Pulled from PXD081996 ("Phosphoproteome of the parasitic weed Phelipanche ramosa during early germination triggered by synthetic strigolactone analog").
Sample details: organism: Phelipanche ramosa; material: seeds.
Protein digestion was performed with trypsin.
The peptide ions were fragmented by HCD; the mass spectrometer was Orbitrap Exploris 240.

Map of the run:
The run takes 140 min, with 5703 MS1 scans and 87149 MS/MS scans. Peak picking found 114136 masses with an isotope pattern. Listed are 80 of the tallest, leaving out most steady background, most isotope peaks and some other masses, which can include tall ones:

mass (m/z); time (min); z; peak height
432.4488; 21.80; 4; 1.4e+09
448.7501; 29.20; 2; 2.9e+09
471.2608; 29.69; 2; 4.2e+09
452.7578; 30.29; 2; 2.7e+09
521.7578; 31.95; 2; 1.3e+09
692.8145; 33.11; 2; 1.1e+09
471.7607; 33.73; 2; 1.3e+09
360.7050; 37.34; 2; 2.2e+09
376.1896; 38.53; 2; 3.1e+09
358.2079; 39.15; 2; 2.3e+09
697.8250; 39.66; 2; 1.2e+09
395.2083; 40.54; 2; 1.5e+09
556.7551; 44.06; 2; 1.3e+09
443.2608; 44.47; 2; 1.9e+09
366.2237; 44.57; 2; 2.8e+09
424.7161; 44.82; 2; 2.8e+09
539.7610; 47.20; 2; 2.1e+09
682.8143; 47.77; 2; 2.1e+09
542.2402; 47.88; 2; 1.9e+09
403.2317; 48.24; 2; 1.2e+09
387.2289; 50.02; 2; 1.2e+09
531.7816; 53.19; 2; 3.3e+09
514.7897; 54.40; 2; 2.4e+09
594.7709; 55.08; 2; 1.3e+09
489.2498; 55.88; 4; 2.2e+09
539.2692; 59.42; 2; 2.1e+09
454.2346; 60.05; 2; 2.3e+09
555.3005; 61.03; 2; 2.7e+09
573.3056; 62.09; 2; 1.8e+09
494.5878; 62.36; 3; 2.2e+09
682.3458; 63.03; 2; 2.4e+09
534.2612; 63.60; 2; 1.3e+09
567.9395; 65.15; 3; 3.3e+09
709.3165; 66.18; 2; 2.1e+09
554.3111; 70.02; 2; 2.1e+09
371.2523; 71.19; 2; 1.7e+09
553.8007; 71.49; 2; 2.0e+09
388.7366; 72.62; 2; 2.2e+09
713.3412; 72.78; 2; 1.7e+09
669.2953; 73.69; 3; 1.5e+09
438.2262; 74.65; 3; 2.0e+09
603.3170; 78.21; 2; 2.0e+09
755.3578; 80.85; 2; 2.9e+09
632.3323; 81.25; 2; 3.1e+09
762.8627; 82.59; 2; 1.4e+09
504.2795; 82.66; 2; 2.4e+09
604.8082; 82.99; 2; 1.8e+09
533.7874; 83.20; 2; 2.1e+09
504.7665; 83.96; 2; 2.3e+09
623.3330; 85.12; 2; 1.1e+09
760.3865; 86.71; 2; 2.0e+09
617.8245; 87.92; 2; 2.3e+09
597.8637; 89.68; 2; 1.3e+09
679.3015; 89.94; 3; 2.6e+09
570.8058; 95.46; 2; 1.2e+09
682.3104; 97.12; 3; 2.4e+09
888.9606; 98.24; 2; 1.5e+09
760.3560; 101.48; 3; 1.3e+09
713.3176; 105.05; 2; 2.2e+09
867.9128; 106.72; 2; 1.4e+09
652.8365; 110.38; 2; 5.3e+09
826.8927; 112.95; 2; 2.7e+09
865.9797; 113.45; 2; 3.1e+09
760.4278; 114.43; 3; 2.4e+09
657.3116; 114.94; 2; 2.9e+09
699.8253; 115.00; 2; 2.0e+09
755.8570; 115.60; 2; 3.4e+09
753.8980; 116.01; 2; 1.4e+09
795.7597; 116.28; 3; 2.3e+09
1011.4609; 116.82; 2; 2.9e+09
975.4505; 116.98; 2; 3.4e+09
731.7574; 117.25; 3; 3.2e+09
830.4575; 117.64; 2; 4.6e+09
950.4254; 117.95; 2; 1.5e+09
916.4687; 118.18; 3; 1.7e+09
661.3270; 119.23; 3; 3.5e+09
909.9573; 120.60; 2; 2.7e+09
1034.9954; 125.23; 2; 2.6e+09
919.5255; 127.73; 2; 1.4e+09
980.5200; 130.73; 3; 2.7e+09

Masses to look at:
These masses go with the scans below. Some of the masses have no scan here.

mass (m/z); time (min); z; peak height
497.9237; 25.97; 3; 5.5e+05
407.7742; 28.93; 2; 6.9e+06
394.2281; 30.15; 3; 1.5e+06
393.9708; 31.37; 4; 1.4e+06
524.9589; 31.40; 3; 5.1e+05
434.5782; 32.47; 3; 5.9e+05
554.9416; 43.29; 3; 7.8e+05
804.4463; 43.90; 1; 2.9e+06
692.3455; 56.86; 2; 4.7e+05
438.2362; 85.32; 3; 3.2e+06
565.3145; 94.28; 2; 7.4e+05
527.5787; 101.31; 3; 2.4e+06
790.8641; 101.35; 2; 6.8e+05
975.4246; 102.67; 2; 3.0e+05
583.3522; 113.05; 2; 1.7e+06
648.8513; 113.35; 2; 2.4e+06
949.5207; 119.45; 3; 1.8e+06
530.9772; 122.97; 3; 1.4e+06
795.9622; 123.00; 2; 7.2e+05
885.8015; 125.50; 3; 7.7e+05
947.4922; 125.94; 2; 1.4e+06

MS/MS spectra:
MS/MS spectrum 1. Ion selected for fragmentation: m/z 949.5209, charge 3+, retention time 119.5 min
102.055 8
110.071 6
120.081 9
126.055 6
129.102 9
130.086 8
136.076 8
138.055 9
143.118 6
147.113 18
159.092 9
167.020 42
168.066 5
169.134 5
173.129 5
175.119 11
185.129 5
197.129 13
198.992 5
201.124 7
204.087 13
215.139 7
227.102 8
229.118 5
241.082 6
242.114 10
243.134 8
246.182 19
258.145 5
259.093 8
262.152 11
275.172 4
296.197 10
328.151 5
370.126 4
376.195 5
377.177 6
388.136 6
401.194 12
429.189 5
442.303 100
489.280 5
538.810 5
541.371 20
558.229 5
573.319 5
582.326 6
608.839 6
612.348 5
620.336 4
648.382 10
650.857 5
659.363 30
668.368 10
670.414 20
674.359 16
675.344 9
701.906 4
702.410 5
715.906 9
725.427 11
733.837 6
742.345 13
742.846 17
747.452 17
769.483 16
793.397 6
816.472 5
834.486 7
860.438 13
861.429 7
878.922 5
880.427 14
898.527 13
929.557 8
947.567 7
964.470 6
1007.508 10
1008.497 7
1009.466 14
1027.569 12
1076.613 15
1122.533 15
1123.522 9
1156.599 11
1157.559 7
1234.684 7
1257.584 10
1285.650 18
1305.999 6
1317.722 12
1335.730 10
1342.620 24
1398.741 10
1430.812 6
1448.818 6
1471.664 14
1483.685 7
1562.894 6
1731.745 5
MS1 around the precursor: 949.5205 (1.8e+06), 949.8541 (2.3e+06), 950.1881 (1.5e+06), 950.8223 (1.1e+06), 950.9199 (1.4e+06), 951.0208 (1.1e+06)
Ion assignments: nothing assigned
Sequence: unknown

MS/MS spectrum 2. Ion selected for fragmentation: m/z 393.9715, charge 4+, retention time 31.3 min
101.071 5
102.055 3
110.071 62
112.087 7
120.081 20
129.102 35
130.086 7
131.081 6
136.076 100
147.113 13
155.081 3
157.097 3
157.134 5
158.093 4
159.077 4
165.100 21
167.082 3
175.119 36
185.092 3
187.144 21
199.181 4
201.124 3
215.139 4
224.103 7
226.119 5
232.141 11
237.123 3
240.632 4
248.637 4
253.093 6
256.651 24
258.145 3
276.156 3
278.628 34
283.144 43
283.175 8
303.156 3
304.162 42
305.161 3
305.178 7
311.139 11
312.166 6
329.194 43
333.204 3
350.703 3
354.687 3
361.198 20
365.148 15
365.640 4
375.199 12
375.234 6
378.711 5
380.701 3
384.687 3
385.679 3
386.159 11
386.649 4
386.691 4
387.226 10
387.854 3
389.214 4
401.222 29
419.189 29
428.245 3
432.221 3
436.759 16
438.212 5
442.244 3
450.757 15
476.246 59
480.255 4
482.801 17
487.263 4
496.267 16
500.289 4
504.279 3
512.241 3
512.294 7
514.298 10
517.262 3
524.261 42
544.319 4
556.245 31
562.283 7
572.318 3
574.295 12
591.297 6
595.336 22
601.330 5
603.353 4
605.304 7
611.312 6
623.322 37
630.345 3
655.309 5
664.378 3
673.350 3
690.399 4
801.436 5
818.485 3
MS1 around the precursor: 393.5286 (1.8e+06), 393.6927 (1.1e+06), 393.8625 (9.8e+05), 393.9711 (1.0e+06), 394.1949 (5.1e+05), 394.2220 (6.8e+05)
Ion assignments: y1 +R at 175.119, y2 +G at 232.141, y3 +P at 329.194, y3 2+ at 165.100, y5 +GT at 487.263, y6 +S at 574.295, b6 at 664.378, b7 +H at 801.436, b7 2+ at 401.222, b8 2+ +V at 450.757, b9 2+ +V at 500.289, b11 2+ +SG at 572.318, y1-NH3 at 158.093, y3-NH3 at 312.166, y10-NH3 2+ at 496.267, b8-NH3 2+ at 442.244, imm(E) at 102.055, imm(H) at 110.071, imm(R-NH3) at 112.087
Sequence: KLEHGVHVVSGTPGR
Estimated probability: 0.99

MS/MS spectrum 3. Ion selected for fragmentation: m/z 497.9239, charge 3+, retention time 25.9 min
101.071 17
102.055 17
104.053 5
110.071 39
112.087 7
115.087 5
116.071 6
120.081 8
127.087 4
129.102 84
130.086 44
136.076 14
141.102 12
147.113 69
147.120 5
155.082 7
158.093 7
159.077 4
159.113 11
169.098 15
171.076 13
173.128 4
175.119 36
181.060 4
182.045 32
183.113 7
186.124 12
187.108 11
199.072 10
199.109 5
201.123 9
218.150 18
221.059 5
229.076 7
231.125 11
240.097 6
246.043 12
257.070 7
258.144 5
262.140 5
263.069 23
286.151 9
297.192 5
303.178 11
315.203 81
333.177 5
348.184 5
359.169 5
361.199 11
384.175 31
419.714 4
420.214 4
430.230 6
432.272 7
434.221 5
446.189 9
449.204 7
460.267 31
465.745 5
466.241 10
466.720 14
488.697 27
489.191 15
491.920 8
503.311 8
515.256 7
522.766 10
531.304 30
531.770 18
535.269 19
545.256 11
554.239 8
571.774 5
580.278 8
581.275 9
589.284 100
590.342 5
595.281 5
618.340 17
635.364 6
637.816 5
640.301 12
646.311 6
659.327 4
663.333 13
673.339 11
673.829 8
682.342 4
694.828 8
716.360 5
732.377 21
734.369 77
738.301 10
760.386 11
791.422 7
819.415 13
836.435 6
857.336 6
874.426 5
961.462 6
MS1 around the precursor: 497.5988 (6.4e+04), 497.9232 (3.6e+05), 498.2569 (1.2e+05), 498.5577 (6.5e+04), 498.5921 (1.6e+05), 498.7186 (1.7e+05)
Ion assignments: y1 +K at 147.113, y2 +A at 218.150, y3 +P at 315.203, y4 +D at 430.230, y5 +D at 545.256, y7 +SK at 760.386, y8 +N at 874.426, y9 +S at 961.462, b3 +RGF at 361.199, b4 +V at 460.267, b5 +A at 531.304, b6 +S at 618.340, b7 +N at 732.377, b8 +S at 819.415, b10 2+ +KD at 531.770, b11 2+ +D at 589.284, b12 2+ +P at 637.816, y1-H2O at 129.102, y1-NH3 at 130.086, y2-NH3 at 201.123, y3-H2O at 297.192, y13-H2O 2+ at 659.327, b9-NH3 2+ at 465.745, b10-H2O 2+ at 522.766, b11-H2O 2+ at 580.278, a4 at 432.272, a5 at 503.311, a6 at 590.342, a8 at 791.422, p-H2O 3+ at 491.920, int VAS at 258.144, int SKDD at 446.189, imm(R-NH3) at 112.087, imm(F) at 120.081
Sequence: RGFVASNSKDDPAK
Estimated probability: 0.99

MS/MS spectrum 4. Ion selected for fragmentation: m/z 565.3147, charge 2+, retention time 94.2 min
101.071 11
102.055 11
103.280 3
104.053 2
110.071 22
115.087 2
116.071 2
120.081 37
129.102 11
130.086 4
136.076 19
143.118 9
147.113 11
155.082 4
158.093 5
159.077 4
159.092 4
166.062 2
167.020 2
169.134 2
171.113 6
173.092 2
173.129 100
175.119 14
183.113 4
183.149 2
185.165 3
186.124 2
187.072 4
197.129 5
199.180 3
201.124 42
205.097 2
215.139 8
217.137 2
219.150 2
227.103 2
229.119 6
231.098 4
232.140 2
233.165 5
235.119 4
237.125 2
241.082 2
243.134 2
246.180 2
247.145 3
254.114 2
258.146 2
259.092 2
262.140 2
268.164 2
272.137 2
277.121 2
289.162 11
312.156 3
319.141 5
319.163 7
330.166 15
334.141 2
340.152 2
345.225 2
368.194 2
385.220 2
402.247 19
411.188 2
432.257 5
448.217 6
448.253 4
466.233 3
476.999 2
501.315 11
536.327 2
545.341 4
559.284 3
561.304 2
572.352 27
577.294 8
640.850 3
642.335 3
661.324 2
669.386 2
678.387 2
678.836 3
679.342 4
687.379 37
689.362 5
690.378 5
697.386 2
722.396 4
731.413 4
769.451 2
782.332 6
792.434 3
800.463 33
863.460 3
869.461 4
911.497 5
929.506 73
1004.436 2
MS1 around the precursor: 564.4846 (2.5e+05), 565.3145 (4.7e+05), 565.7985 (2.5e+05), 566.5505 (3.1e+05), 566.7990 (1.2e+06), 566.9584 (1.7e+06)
Ion assignments: y1 +R at 175.119, y2 +G at 232.140, y3 +G at 289.162, y4 +L at 402.247, y5 +V at 501.315, y6 +A at 572.352, y7 +D at 687.379, y8 +L at 800.463, y9 +E at 929.506, b2 +TV at 201.124, b3 +E at 330.166, y1-NH3 at 158.093, y3-NH3 at 272.137, y4-NH3 at 385.220, y9-H2O at 911.497, b2-H2O at 183.113, b3-H2O at 312.156, a2 at 173.129, int AV-CO at 143.118, int DA-CO at 159.077, int AV at 171.113, int DA at 187.072, int EL-CO at 215.139, int VE at 229.119, int EL at 243.134, imm(E) at 102.055
Sequence: TVELDAVLGGR
Estimated probability: 0.99

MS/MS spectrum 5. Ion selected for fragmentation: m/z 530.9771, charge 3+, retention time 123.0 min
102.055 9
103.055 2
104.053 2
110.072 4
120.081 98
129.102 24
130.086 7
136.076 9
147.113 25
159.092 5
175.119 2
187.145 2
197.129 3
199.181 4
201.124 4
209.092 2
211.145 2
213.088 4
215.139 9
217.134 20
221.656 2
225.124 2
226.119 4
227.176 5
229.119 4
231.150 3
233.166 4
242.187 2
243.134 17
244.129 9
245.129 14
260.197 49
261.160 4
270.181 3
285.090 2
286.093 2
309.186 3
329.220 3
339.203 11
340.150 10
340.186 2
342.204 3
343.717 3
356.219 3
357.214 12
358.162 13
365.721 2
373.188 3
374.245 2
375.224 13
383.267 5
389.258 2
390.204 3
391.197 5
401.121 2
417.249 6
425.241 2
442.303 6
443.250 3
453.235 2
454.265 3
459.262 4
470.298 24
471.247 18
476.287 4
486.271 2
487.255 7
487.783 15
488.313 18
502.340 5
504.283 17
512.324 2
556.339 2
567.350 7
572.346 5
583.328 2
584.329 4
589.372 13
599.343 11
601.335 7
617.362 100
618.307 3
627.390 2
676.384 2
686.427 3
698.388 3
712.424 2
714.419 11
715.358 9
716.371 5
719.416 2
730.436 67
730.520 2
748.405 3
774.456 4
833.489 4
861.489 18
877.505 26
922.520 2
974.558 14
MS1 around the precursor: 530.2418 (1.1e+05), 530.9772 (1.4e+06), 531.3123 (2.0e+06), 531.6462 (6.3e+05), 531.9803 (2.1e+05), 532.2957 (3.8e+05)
Ion assignments: y1 +K at 147.113, y2 +I at 260.197, y3 +D at 375.224, y4 +L at 488.313, y6 +LE at 730.436, y6 2+ at 365.721, y7 +F at 877.505, b2 +DK at 244.129, b3 +L at 357.214, b4 +I at 470.298, b5 +F at 617.362, b5 2+ at 309.186, b6 +P at 714.419, b7 +F at 861.489, y1-H2O at 129.102, y1-NH3 at 130.086, y2-H2O at 242.187, y6-H2O at 712.424, b2-H2O at 226.119, b3-H2O at 339.203, b3-NH3 at 340.186, a3 at 329.220, a4 at 442.303, a5 at 589.372, a6 at 686.427, a7 at 833.489, int LI-CO at 199.181, int LD-CO at 201.124, int LE-CO at 215.139, int FP-CO at 217.134, int LE-H2O at 225.124, int LI at 227.176, int LD at 229.119, int IF-CO at 233.166, int LE at 243.134, int FP at 245.129, int IF at 261.160, int ELD-H2O at 340.150, int LDI at 342.204, int LEL at 356.219, int ELD at 358.162, int LIF at 374.245, int FLE at 390.204, int LELD at 471.247, int PFLE at 487.255, int KLIF at 502.340, imm(E) at 102.055, imm(F) at 120.081
Sequence: DKLIFPFLELDIK
Estimated probability: 0.99

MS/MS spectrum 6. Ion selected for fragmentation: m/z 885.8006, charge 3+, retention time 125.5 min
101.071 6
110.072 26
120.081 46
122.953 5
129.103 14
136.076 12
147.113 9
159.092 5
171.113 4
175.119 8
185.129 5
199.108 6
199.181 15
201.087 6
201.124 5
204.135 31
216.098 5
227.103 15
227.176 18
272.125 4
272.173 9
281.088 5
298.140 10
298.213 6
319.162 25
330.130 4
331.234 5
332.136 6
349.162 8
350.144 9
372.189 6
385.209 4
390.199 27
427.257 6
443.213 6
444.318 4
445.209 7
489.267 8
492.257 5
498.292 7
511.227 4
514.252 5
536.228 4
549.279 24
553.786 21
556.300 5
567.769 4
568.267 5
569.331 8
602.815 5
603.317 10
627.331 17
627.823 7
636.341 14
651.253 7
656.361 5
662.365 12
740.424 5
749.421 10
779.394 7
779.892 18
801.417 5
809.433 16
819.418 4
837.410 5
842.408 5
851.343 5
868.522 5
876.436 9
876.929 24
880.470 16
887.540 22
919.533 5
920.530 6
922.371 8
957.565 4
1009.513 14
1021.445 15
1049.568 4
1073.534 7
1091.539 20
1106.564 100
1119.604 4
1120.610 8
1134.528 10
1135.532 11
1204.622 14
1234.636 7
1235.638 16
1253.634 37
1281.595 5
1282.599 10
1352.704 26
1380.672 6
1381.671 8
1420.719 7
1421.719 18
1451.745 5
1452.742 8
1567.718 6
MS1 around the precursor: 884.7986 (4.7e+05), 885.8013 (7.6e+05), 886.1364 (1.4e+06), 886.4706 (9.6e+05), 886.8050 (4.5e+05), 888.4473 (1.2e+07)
Ion assignments: y1 +R at 175.119, y2 +P at 272.173, y4 +GY at 492.257, y5 +G at 549.279, y6 +I at 662.365, y7 +F at 809.433, y8 +A at 880.470, y9 +E at 1009.513, y10 +P at 1106.564, y10 2+ at 553.786, y11 +F at 1253.634, y12 +V at 1352.704, b2 +LL at 227.176, b11 at 1091.539, b12 +L at 1204.622, b11-H2O at 1073.534, a2 at 199.181, int IG at 171.113, int PE-CO at 199.108, int EA at 201.087, int LS at 201.124, int PE at 227.103, int EAA at 272.125, int PEA at 298.140, int FPEA at 445.209, imm(Q) at 101.071, imm(F) at 120.081, imm(Y) at 136.076
Sequence: LLSEAASYGAQLVVFPEAFIGGYPR
Estimated probability: 0.99

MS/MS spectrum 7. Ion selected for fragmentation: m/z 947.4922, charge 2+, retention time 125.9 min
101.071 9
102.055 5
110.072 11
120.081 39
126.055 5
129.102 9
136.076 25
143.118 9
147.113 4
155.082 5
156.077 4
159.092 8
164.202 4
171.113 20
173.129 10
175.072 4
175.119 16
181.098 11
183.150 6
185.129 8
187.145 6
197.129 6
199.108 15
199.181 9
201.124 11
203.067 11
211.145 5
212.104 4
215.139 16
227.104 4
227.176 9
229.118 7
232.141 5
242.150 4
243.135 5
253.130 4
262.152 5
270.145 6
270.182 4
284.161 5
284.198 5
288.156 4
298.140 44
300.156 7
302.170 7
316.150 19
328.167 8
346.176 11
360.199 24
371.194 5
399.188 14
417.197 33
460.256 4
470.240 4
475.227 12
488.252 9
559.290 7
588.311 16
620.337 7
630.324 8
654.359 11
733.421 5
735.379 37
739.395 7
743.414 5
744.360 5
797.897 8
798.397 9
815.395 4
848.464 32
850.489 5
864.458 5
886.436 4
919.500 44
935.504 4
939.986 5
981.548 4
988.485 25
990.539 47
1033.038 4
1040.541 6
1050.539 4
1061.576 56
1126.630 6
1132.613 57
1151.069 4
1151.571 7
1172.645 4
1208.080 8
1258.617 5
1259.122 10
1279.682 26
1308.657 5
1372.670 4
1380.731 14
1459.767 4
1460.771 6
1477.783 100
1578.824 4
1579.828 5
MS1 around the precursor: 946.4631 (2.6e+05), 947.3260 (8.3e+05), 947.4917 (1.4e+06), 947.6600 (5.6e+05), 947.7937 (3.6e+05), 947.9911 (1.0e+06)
Ion assignments: y1 +R at 175.119, y3 +NA at 360.199, y4 +D at 475.227, y5 +I at 588.311, y6 +F at 735.379, y7 +L at 848.464, y8 +A at 919.500, y9 +A at 990.539, y10 +A at 1061.576, y11 +A at 1132.613, y12 +F at 1279.682, y13 +T at 1380.731, y14 +P at 1477.783, y14 2+ at 739.395, y15 +T at 1578.824, b2 +DS at 203.067, b3 +L at 316.150, b4 +T at 417.197, y14-H2O at 1459.767, b3-H2O at 298.140, b4-H2O at 399.188, b7-H2O at 744.360, b8-H2O at 815.395, b9-H2O at 886.436, a2 at 175.072, a3 at 288.156, int TP-CO at 171.113, int SL-CO at 173.129, int TP-H2O at 181.098, int AL at 185.129, int LT-CO at 187.145, int LT-H2O at 197.129, int TP at 199.108, int SL at 201.124, int LT at 215.139, int ID at 229.118, int SLT-H2O at 284.161, int TPT at 300.156, int SLT at 302.170, int PTF-H2O at 328.167, int PTF at 346.176, int PTFAA at 488.252, int PTFAAA at 559.290, imm(F) at 120.081, y14-H2O M+1 at 1460.771, y15 M+1 at 1579.828
Sequence: DSLTPTFAAAALFIDNAR
Estimated probability: 0.99

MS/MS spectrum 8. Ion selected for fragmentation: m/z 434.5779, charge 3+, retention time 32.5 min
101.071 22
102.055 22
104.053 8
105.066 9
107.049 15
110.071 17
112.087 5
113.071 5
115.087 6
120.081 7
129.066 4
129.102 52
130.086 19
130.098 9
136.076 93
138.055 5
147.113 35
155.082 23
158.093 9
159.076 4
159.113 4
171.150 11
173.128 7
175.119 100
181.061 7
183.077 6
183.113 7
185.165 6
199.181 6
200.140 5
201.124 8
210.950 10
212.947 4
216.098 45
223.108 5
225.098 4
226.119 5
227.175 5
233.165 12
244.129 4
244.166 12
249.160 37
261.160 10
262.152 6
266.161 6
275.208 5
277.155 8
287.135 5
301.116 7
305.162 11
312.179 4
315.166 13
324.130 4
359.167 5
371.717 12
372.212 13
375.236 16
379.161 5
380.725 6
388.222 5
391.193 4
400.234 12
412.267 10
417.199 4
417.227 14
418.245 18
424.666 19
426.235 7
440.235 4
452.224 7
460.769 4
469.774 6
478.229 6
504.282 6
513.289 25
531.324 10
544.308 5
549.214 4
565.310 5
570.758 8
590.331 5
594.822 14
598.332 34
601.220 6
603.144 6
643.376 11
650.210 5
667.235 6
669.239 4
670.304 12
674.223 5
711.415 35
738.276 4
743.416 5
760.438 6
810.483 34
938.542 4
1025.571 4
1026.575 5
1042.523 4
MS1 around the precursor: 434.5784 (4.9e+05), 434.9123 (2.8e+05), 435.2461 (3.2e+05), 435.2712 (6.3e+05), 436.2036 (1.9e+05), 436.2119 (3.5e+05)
Ion assignments: y1 +K at 147.113, y2 +K at 275.208, y3 +H at 412.267, y5 +GE at 598.332, y6 +I at 711.415, y7 +V at 810.483, y8 +Q at 938.542, y8 2+ at 469.774, y9 +S at 1025.571, y9 2+ at 513.289, y10 2+ +Y at 594.822, b2 +IY at 277.155, y1-H2O at 129.102, y1-NH3 at 130.086, y4-H2O 2+ at 262.152, y8-H2O 2+ at 460.769, y9-H2O 2+ at 504.282, b7-H2O at 743.416, a2 at 249.160, int SQV at 315.166, int GEH at 324.130, int YSQ at 379.161, int GEHK at 452.224, int YSQV at 478.229, imm(Q) at 101.071, imm(E) at 102.055, imm(H) at 110.071, imm(Y) at 136.076, y9 M+1 at 1026.575
Sequence: IYSQVIGEHKK
Estimated probability: 0.99

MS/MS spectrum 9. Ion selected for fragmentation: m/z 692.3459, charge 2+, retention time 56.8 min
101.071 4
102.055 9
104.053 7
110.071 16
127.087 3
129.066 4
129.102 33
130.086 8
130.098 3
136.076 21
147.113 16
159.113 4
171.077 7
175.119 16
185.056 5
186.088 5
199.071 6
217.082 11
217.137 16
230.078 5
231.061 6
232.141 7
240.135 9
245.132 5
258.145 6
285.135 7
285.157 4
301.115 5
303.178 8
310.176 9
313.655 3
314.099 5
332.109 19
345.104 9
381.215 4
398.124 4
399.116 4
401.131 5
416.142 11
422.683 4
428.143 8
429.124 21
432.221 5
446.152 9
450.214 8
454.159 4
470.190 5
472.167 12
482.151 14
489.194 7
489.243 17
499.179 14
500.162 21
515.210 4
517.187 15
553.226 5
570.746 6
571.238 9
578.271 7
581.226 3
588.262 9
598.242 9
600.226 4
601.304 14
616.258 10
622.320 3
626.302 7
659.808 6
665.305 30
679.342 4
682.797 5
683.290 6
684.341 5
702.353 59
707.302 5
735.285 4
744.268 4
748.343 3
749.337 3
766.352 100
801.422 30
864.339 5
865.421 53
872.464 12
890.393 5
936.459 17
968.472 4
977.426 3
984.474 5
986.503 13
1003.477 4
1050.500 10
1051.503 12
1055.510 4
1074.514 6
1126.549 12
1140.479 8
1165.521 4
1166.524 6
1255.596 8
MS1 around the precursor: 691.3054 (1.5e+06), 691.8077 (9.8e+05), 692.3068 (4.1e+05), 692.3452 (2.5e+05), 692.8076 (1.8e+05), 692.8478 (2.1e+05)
Ion assignments: y1 +K at 147.113, y2 +Y at 310.176, y3 +A at 381.215, y8 at 984.474, y9 +A at 1055.510, y10 +A at 1126.549, y11 +E at 1255.596, b2 +KE at 258.145, b8 at 890.393, b9 +L at 1003.477, b10 +A at 1074.514, y1-H2O at 129.102, y1-NH3 at 130.086, b2-H2O at 240.135, imm(E) at 102.055, imm(M) at 104.053, imm(Y) at 136.076
Sequence: KEAAED(me)TMLAYK
Estimated probability: 0.25
Other contenders: KEAAE(me)DTMLAYK 0.10

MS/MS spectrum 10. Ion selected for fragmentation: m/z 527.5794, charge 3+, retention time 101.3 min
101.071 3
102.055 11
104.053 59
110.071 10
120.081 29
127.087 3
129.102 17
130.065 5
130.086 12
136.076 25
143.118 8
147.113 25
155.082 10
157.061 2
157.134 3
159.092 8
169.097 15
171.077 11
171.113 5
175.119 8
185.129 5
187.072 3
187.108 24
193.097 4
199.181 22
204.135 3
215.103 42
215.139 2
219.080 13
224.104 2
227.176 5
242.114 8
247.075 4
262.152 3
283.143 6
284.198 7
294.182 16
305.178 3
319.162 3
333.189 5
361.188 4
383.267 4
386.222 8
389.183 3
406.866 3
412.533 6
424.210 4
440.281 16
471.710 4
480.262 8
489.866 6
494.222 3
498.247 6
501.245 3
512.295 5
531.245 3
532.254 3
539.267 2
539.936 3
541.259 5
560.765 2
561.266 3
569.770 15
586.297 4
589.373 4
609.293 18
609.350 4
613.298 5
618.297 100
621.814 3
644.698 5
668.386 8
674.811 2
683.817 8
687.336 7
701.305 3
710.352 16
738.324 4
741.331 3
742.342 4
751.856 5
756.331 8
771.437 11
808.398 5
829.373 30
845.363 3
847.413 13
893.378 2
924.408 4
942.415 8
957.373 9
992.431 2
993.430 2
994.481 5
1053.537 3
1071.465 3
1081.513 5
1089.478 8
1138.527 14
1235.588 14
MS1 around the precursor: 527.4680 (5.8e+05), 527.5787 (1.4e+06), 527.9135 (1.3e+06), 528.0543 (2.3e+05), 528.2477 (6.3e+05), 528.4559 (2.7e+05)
Ion assignments: y1 +K at 147.113, y2 +F at 294.182, y3 +W at 480.262, y5 +TE at 710.352, y6 +H at 847.413, y6 2+ at 424.210, y7 +F at 994.481, y8 +S at 1081.513, y8 2+ at 541.259, y9 +G at 1138.527, y9 2+ at 569.770, y10 +P at 1235.588, y10 2+ at 618.297, y10 3+ at 412.533, y11 2+ +M at 683.817, y12 2+ +D at 741.331, b2 +VD at 215.103, y1-H2O at 129.102, y1-NH3 at 130.086, y8-H2O 2+ at 532.254, y9-H2O 2+ at 560.765, y11-H2O 2+ at 674.811, a2 at 187.108, int PG-CO at 127.087, int PG at 155.082, int DM-CO at 219.080, int PGS-H2O at 224.104, int PGS at 242.114, int DM at 247.075, int PGSF at 389.183, imm(E) at 102.055, imm(M) at 104.053, imm(H) at 110.071, imm(F) at 120.081, imm(W) at 159.092, y9-H2O 2+ M+1 at 561.266
Sequence: VDMPGSFHTEWFK
Estimated probability: 0.99

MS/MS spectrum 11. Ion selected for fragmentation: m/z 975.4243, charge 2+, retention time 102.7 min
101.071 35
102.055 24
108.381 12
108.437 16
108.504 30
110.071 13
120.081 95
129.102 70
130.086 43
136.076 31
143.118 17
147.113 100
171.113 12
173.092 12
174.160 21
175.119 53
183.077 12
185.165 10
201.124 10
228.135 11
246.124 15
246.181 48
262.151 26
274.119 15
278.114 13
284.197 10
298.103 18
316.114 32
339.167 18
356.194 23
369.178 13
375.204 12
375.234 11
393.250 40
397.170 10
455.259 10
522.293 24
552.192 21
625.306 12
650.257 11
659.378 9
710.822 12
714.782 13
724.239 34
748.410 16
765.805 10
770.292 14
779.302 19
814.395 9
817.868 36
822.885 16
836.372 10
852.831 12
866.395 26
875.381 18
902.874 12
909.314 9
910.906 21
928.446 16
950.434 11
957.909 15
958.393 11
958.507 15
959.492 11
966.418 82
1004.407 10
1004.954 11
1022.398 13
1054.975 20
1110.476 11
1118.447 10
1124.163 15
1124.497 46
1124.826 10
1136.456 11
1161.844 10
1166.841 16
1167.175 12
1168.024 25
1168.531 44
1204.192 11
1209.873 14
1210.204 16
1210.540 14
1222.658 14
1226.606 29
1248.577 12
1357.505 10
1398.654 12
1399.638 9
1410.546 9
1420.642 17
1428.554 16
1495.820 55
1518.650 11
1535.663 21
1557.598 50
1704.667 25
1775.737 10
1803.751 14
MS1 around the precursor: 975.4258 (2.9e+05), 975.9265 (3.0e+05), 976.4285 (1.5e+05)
Ion assignments: y1 +K at 147.113, y2 +V at 246.181, y3 +F at 393.250, y4 +E at 522.293, y6 +YE at 814.395, y7 +N at 928.446, y10 +GQI at 1226.606, y12 +GD at 1398.654, y13 +D(na) at 1535.663, y14 2+ +V at 817.868, y15 2+ +D at 875.381, y16 2+ +A at 910.906, b3 +EAD at 316.114, b5 +VD(na) at 552.192, b7 +GD at 724.239, b9 +GQ at 909.314, b10 +I at 1022.398, b11 +N at 1136.456, b13 +YE at 1428.554, b14 +E at 1557.598, b15 +F at 1704.667, y1-H2O at 129.102, y1-NH3 at 130.086, y13-NH3 at 1518.650, b2-H2O at 183.077, b3-H2O at 298.103, b4-H2O at 397.170, b11-H2O at 1118.447, b13-H2O at 1410.546, a1 at 102.055, a2 at 173.092, p-H2O 2+ at 966.418, int IN at 228.135, int NY at 278.114, int QIN at 356.194, imm(Q) at 101.071, imm(F) at 120.081, imm(Y) at 136.076
Sequence: EADVDGDGQINYEEFVK and a sodium ion in place of a proton (+21.982 Da), position not fixed by the fragments
Estimated probability: 0.90

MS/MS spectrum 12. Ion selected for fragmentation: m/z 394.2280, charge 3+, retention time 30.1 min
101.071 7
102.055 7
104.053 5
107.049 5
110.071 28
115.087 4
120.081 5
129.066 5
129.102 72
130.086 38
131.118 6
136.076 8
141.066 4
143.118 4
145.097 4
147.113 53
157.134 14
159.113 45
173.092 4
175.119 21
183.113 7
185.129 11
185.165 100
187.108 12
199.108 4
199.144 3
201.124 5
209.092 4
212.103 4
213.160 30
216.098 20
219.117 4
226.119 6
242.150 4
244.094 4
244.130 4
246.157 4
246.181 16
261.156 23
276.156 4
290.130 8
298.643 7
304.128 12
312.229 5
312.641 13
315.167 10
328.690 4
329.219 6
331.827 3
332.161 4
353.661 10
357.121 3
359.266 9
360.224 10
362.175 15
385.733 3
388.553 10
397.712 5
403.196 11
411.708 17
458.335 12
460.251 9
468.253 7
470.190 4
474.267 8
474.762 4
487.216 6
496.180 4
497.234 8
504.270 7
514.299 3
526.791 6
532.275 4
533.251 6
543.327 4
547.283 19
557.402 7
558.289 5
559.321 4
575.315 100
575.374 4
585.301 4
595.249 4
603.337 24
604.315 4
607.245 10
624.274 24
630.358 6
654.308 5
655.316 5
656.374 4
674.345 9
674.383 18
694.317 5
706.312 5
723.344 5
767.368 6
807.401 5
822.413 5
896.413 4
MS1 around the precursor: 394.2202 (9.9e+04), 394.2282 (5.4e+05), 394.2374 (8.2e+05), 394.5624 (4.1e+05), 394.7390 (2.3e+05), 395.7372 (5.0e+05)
Ion assignments: y1 +K at 147.113, y2 +V at 246.181, y3 +L at 359.266, y4 +V at 458.335, y5 +V at 557.402, y9 2+ at 526.791, b4 at 487.216, b5 +H at 624.274, b5 2+ at 312.641, b6 +V at 723.344, b6 2+ at 362.175, b7 +V at 822.413, b7 2+ at 411.708, b8 2+ +L at 468.253, y1-H2O at 129.102, y1-NH3 at 130.086, b2-NH3 at 226.119, b4-NH3 at 470.190, b5-NH3 at 607.245, b5-NH3 2+ at 304.128, b6-NH3 at 706.312, b6-NH3 2+ at 353.661, b7-NH3 2+ at 403.196, p-NH3 3+ at 388.553, int VVL at 312.229, int NDEH at 496.180, imm(E) at 102.055, imm(H) at 110.071
Sequence: KNDEHVVLVK
Estimated probability: 0.99

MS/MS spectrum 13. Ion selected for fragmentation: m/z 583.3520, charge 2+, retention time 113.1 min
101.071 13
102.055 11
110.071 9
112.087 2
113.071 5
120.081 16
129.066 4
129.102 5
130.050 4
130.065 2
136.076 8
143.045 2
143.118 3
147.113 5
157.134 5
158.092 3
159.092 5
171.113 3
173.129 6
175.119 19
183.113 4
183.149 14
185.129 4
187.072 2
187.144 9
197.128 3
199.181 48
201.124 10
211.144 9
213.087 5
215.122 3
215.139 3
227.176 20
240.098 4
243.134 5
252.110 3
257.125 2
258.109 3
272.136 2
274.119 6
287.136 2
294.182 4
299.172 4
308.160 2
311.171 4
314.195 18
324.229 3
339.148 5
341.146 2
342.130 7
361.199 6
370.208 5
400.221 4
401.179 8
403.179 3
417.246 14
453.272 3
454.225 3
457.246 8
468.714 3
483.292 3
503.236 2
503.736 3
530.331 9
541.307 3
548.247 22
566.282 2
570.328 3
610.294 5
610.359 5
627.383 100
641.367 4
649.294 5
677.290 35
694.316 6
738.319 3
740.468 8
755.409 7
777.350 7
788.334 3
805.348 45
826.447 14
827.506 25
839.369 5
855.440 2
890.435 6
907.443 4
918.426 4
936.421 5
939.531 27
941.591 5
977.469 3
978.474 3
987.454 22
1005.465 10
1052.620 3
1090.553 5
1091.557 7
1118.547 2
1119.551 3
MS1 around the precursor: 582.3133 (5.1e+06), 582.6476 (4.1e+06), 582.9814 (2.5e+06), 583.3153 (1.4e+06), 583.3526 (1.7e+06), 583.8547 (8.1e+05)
Ion assignments: y1 +K at 147.113, y2 +F at 294.182, y3 +Y at 457.246, y4 +L at 570.328, y5 +A at 641.367, y6 +N at 755.409, y7 +A at 826.447, y8 +L at 939.531, y9 +I at 1052.620, b2 +LI at 227.176, y1-H2O at 129.102, a2 at 199.181, int ANA at 257.125, int LAN at 299.172, int LANA at 370.208, imm(F) at 120.081, imm(Y) at 136.076
Sequence: LILANALYFK
Estimated probability: 0.99
Probably mixed in: RDEFEQISIPILER [z=3] - y1 at 175.119, b2 at 272.136, b3 at 401.179, y3 at 417.246, y4 at 530.331, b4 at 548.247, y5 at 627.383, b5 at 677.290, y6 at 740.468, b6 at 805.348, b8 at 1005.465, b9 at 1118.547

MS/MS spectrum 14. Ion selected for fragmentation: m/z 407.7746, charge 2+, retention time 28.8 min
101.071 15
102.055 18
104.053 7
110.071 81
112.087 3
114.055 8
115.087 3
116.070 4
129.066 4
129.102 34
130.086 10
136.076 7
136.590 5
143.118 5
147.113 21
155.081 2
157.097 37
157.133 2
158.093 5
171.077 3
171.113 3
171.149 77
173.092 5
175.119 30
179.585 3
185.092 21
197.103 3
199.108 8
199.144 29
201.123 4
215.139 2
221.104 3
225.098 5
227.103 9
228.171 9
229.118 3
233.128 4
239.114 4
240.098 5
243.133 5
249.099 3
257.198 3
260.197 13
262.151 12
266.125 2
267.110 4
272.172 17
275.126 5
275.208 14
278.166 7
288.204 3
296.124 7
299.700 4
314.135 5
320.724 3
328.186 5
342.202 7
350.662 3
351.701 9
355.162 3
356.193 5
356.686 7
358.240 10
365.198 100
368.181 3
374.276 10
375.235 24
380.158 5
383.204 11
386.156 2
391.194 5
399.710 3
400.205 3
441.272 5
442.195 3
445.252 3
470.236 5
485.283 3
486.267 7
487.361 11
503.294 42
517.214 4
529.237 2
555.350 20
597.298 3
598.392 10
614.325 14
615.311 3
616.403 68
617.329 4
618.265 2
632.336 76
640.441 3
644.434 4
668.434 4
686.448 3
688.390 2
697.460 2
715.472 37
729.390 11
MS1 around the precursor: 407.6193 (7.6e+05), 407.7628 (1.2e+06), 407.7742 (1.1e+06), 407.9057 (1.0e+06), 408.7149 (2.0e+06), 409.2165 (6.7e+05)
Ion assignments: y1 +K at 147.113, y2 +K at 275.208, y3 +V at 374.276, y4 +L at 487.361, y5 +E at 616.403, y6 +V at 715.472, y6 2+ at 358.240, b2 +VV at 199.144, b3 +E at 328.186, b4 +L at 441.272, b6 +VK at 668.434, y1-H2O at 129.102, y1-NH3 at 130.086, y2-H2O at 257.198, y5-H2O at 598.392, y5-H2O 2+ at 299.700, y6-H2O at 697.460, a2 at 171.149, a6 at 640.441, int VEL at 342.202, imm(E) at 102.055
Sequence: VVELVKK
Estimated probability: 0.99

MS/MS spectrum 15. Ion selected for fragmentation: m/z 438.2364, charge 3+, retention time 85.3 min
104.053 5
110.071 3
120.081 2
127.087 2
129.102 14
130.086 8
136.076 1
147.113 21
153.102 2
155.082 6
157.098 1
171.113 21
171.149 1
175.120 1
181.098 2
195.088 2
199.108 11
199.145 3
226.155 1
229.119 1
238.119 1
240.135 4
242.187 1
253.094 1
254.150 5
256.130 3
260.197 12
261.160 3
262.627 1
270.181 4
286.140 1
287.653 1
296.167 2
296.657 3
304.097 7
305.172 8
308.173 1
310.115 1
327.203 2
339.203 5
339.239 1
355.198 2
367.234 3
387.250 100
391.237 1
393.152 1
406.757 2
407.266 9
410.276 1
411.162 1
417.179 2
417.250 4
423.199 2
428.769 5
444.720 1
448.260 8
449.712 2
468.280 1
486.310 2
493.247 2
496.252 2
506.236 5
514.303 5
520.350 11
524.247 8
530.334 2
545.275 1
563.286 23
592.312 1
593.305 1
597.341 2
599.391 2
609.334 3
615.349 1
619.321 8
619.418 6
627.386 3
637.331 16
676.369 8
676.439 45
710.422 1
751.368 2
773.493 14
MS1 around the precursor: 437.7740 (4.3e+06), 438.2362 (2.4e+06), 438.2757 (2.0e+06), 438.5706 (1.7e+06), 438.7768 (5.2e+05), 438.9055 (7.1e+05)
Ion assignments: nothing assigned
Sequence: unassigned

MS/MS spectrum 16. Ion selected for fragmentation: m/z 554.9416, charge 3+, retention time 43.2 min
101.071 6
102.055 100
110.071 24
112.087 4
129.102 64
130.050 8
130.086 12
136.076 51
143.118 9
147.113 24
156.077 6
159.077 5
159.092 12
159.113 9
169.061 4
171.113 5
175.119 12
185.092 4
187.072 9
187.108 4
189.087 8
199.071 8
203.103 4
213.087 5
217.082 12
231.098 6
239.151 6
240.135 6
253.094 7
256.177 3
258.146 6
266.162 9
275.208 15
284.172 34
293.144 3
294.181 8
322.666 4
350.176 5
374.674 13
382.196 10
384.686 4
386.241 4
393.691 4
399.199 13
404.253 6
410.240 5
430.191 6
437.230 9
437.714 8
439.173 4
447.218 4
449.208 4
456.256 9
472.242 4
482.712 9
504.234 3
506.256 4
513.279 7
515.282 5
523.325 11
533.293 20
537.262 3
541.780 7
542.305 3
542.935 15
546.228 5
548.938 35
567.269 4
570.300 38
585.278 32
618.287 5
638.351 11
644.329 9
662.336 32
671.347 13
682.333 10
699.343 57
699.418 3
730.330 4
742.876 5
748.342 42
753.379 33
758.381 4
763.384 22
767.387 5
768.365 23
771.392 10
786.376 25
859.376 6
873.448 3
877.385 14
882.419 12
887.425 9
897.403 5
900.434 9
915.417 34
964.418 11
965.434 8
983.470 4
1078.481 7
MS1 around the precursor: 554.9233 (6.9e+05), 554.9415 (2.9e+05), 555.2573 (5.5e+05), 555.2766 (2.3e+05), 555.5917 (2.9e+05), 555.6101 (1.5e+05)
Ion assignments: nothing assigned
Sequence: unidentified

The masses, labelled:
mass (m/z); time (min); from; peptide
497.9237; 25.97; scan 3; RGFVASNSKDDPAK
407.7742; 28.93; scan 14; VVELVKK
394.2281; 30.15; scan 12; KNDEHVVLVK
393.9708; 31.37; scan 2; KLEHGVHVVSGTPGR
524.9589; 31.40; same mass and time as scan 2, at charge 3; KLEHGVHVVSGTPGR
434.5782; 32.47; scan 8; IYSQVIGEHKK
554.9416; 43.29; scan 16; no label
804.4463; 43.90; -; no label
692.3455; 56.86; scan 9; KEAAED(me)TMLAYK (only a guess)
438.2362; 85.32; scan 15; no label
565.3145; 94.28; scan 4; TVELDAVLGGR
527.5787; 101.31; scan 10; VDMPGSFHTEWFK
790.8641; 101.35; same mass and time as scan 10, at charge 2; VDMPGSFHTEWFK
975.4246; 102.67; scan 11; EADVDGDGQINYEEFVK, carrying a sodium ion in place of a proton (+21.982 Da) at an undetermined site
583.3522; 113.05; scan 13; LILANALYFK
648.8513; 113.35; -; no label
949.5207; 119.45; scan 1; no label
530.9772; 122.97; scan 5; DKLIFPFLELDIK
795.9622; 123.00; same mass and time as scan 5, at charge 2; DKLIFPFLELDIK
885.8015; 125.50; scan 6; LLSEAASYGAQLVVFPEAFIGGYPR
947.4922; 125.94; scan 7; DSLTPTFAAAALFIDNAR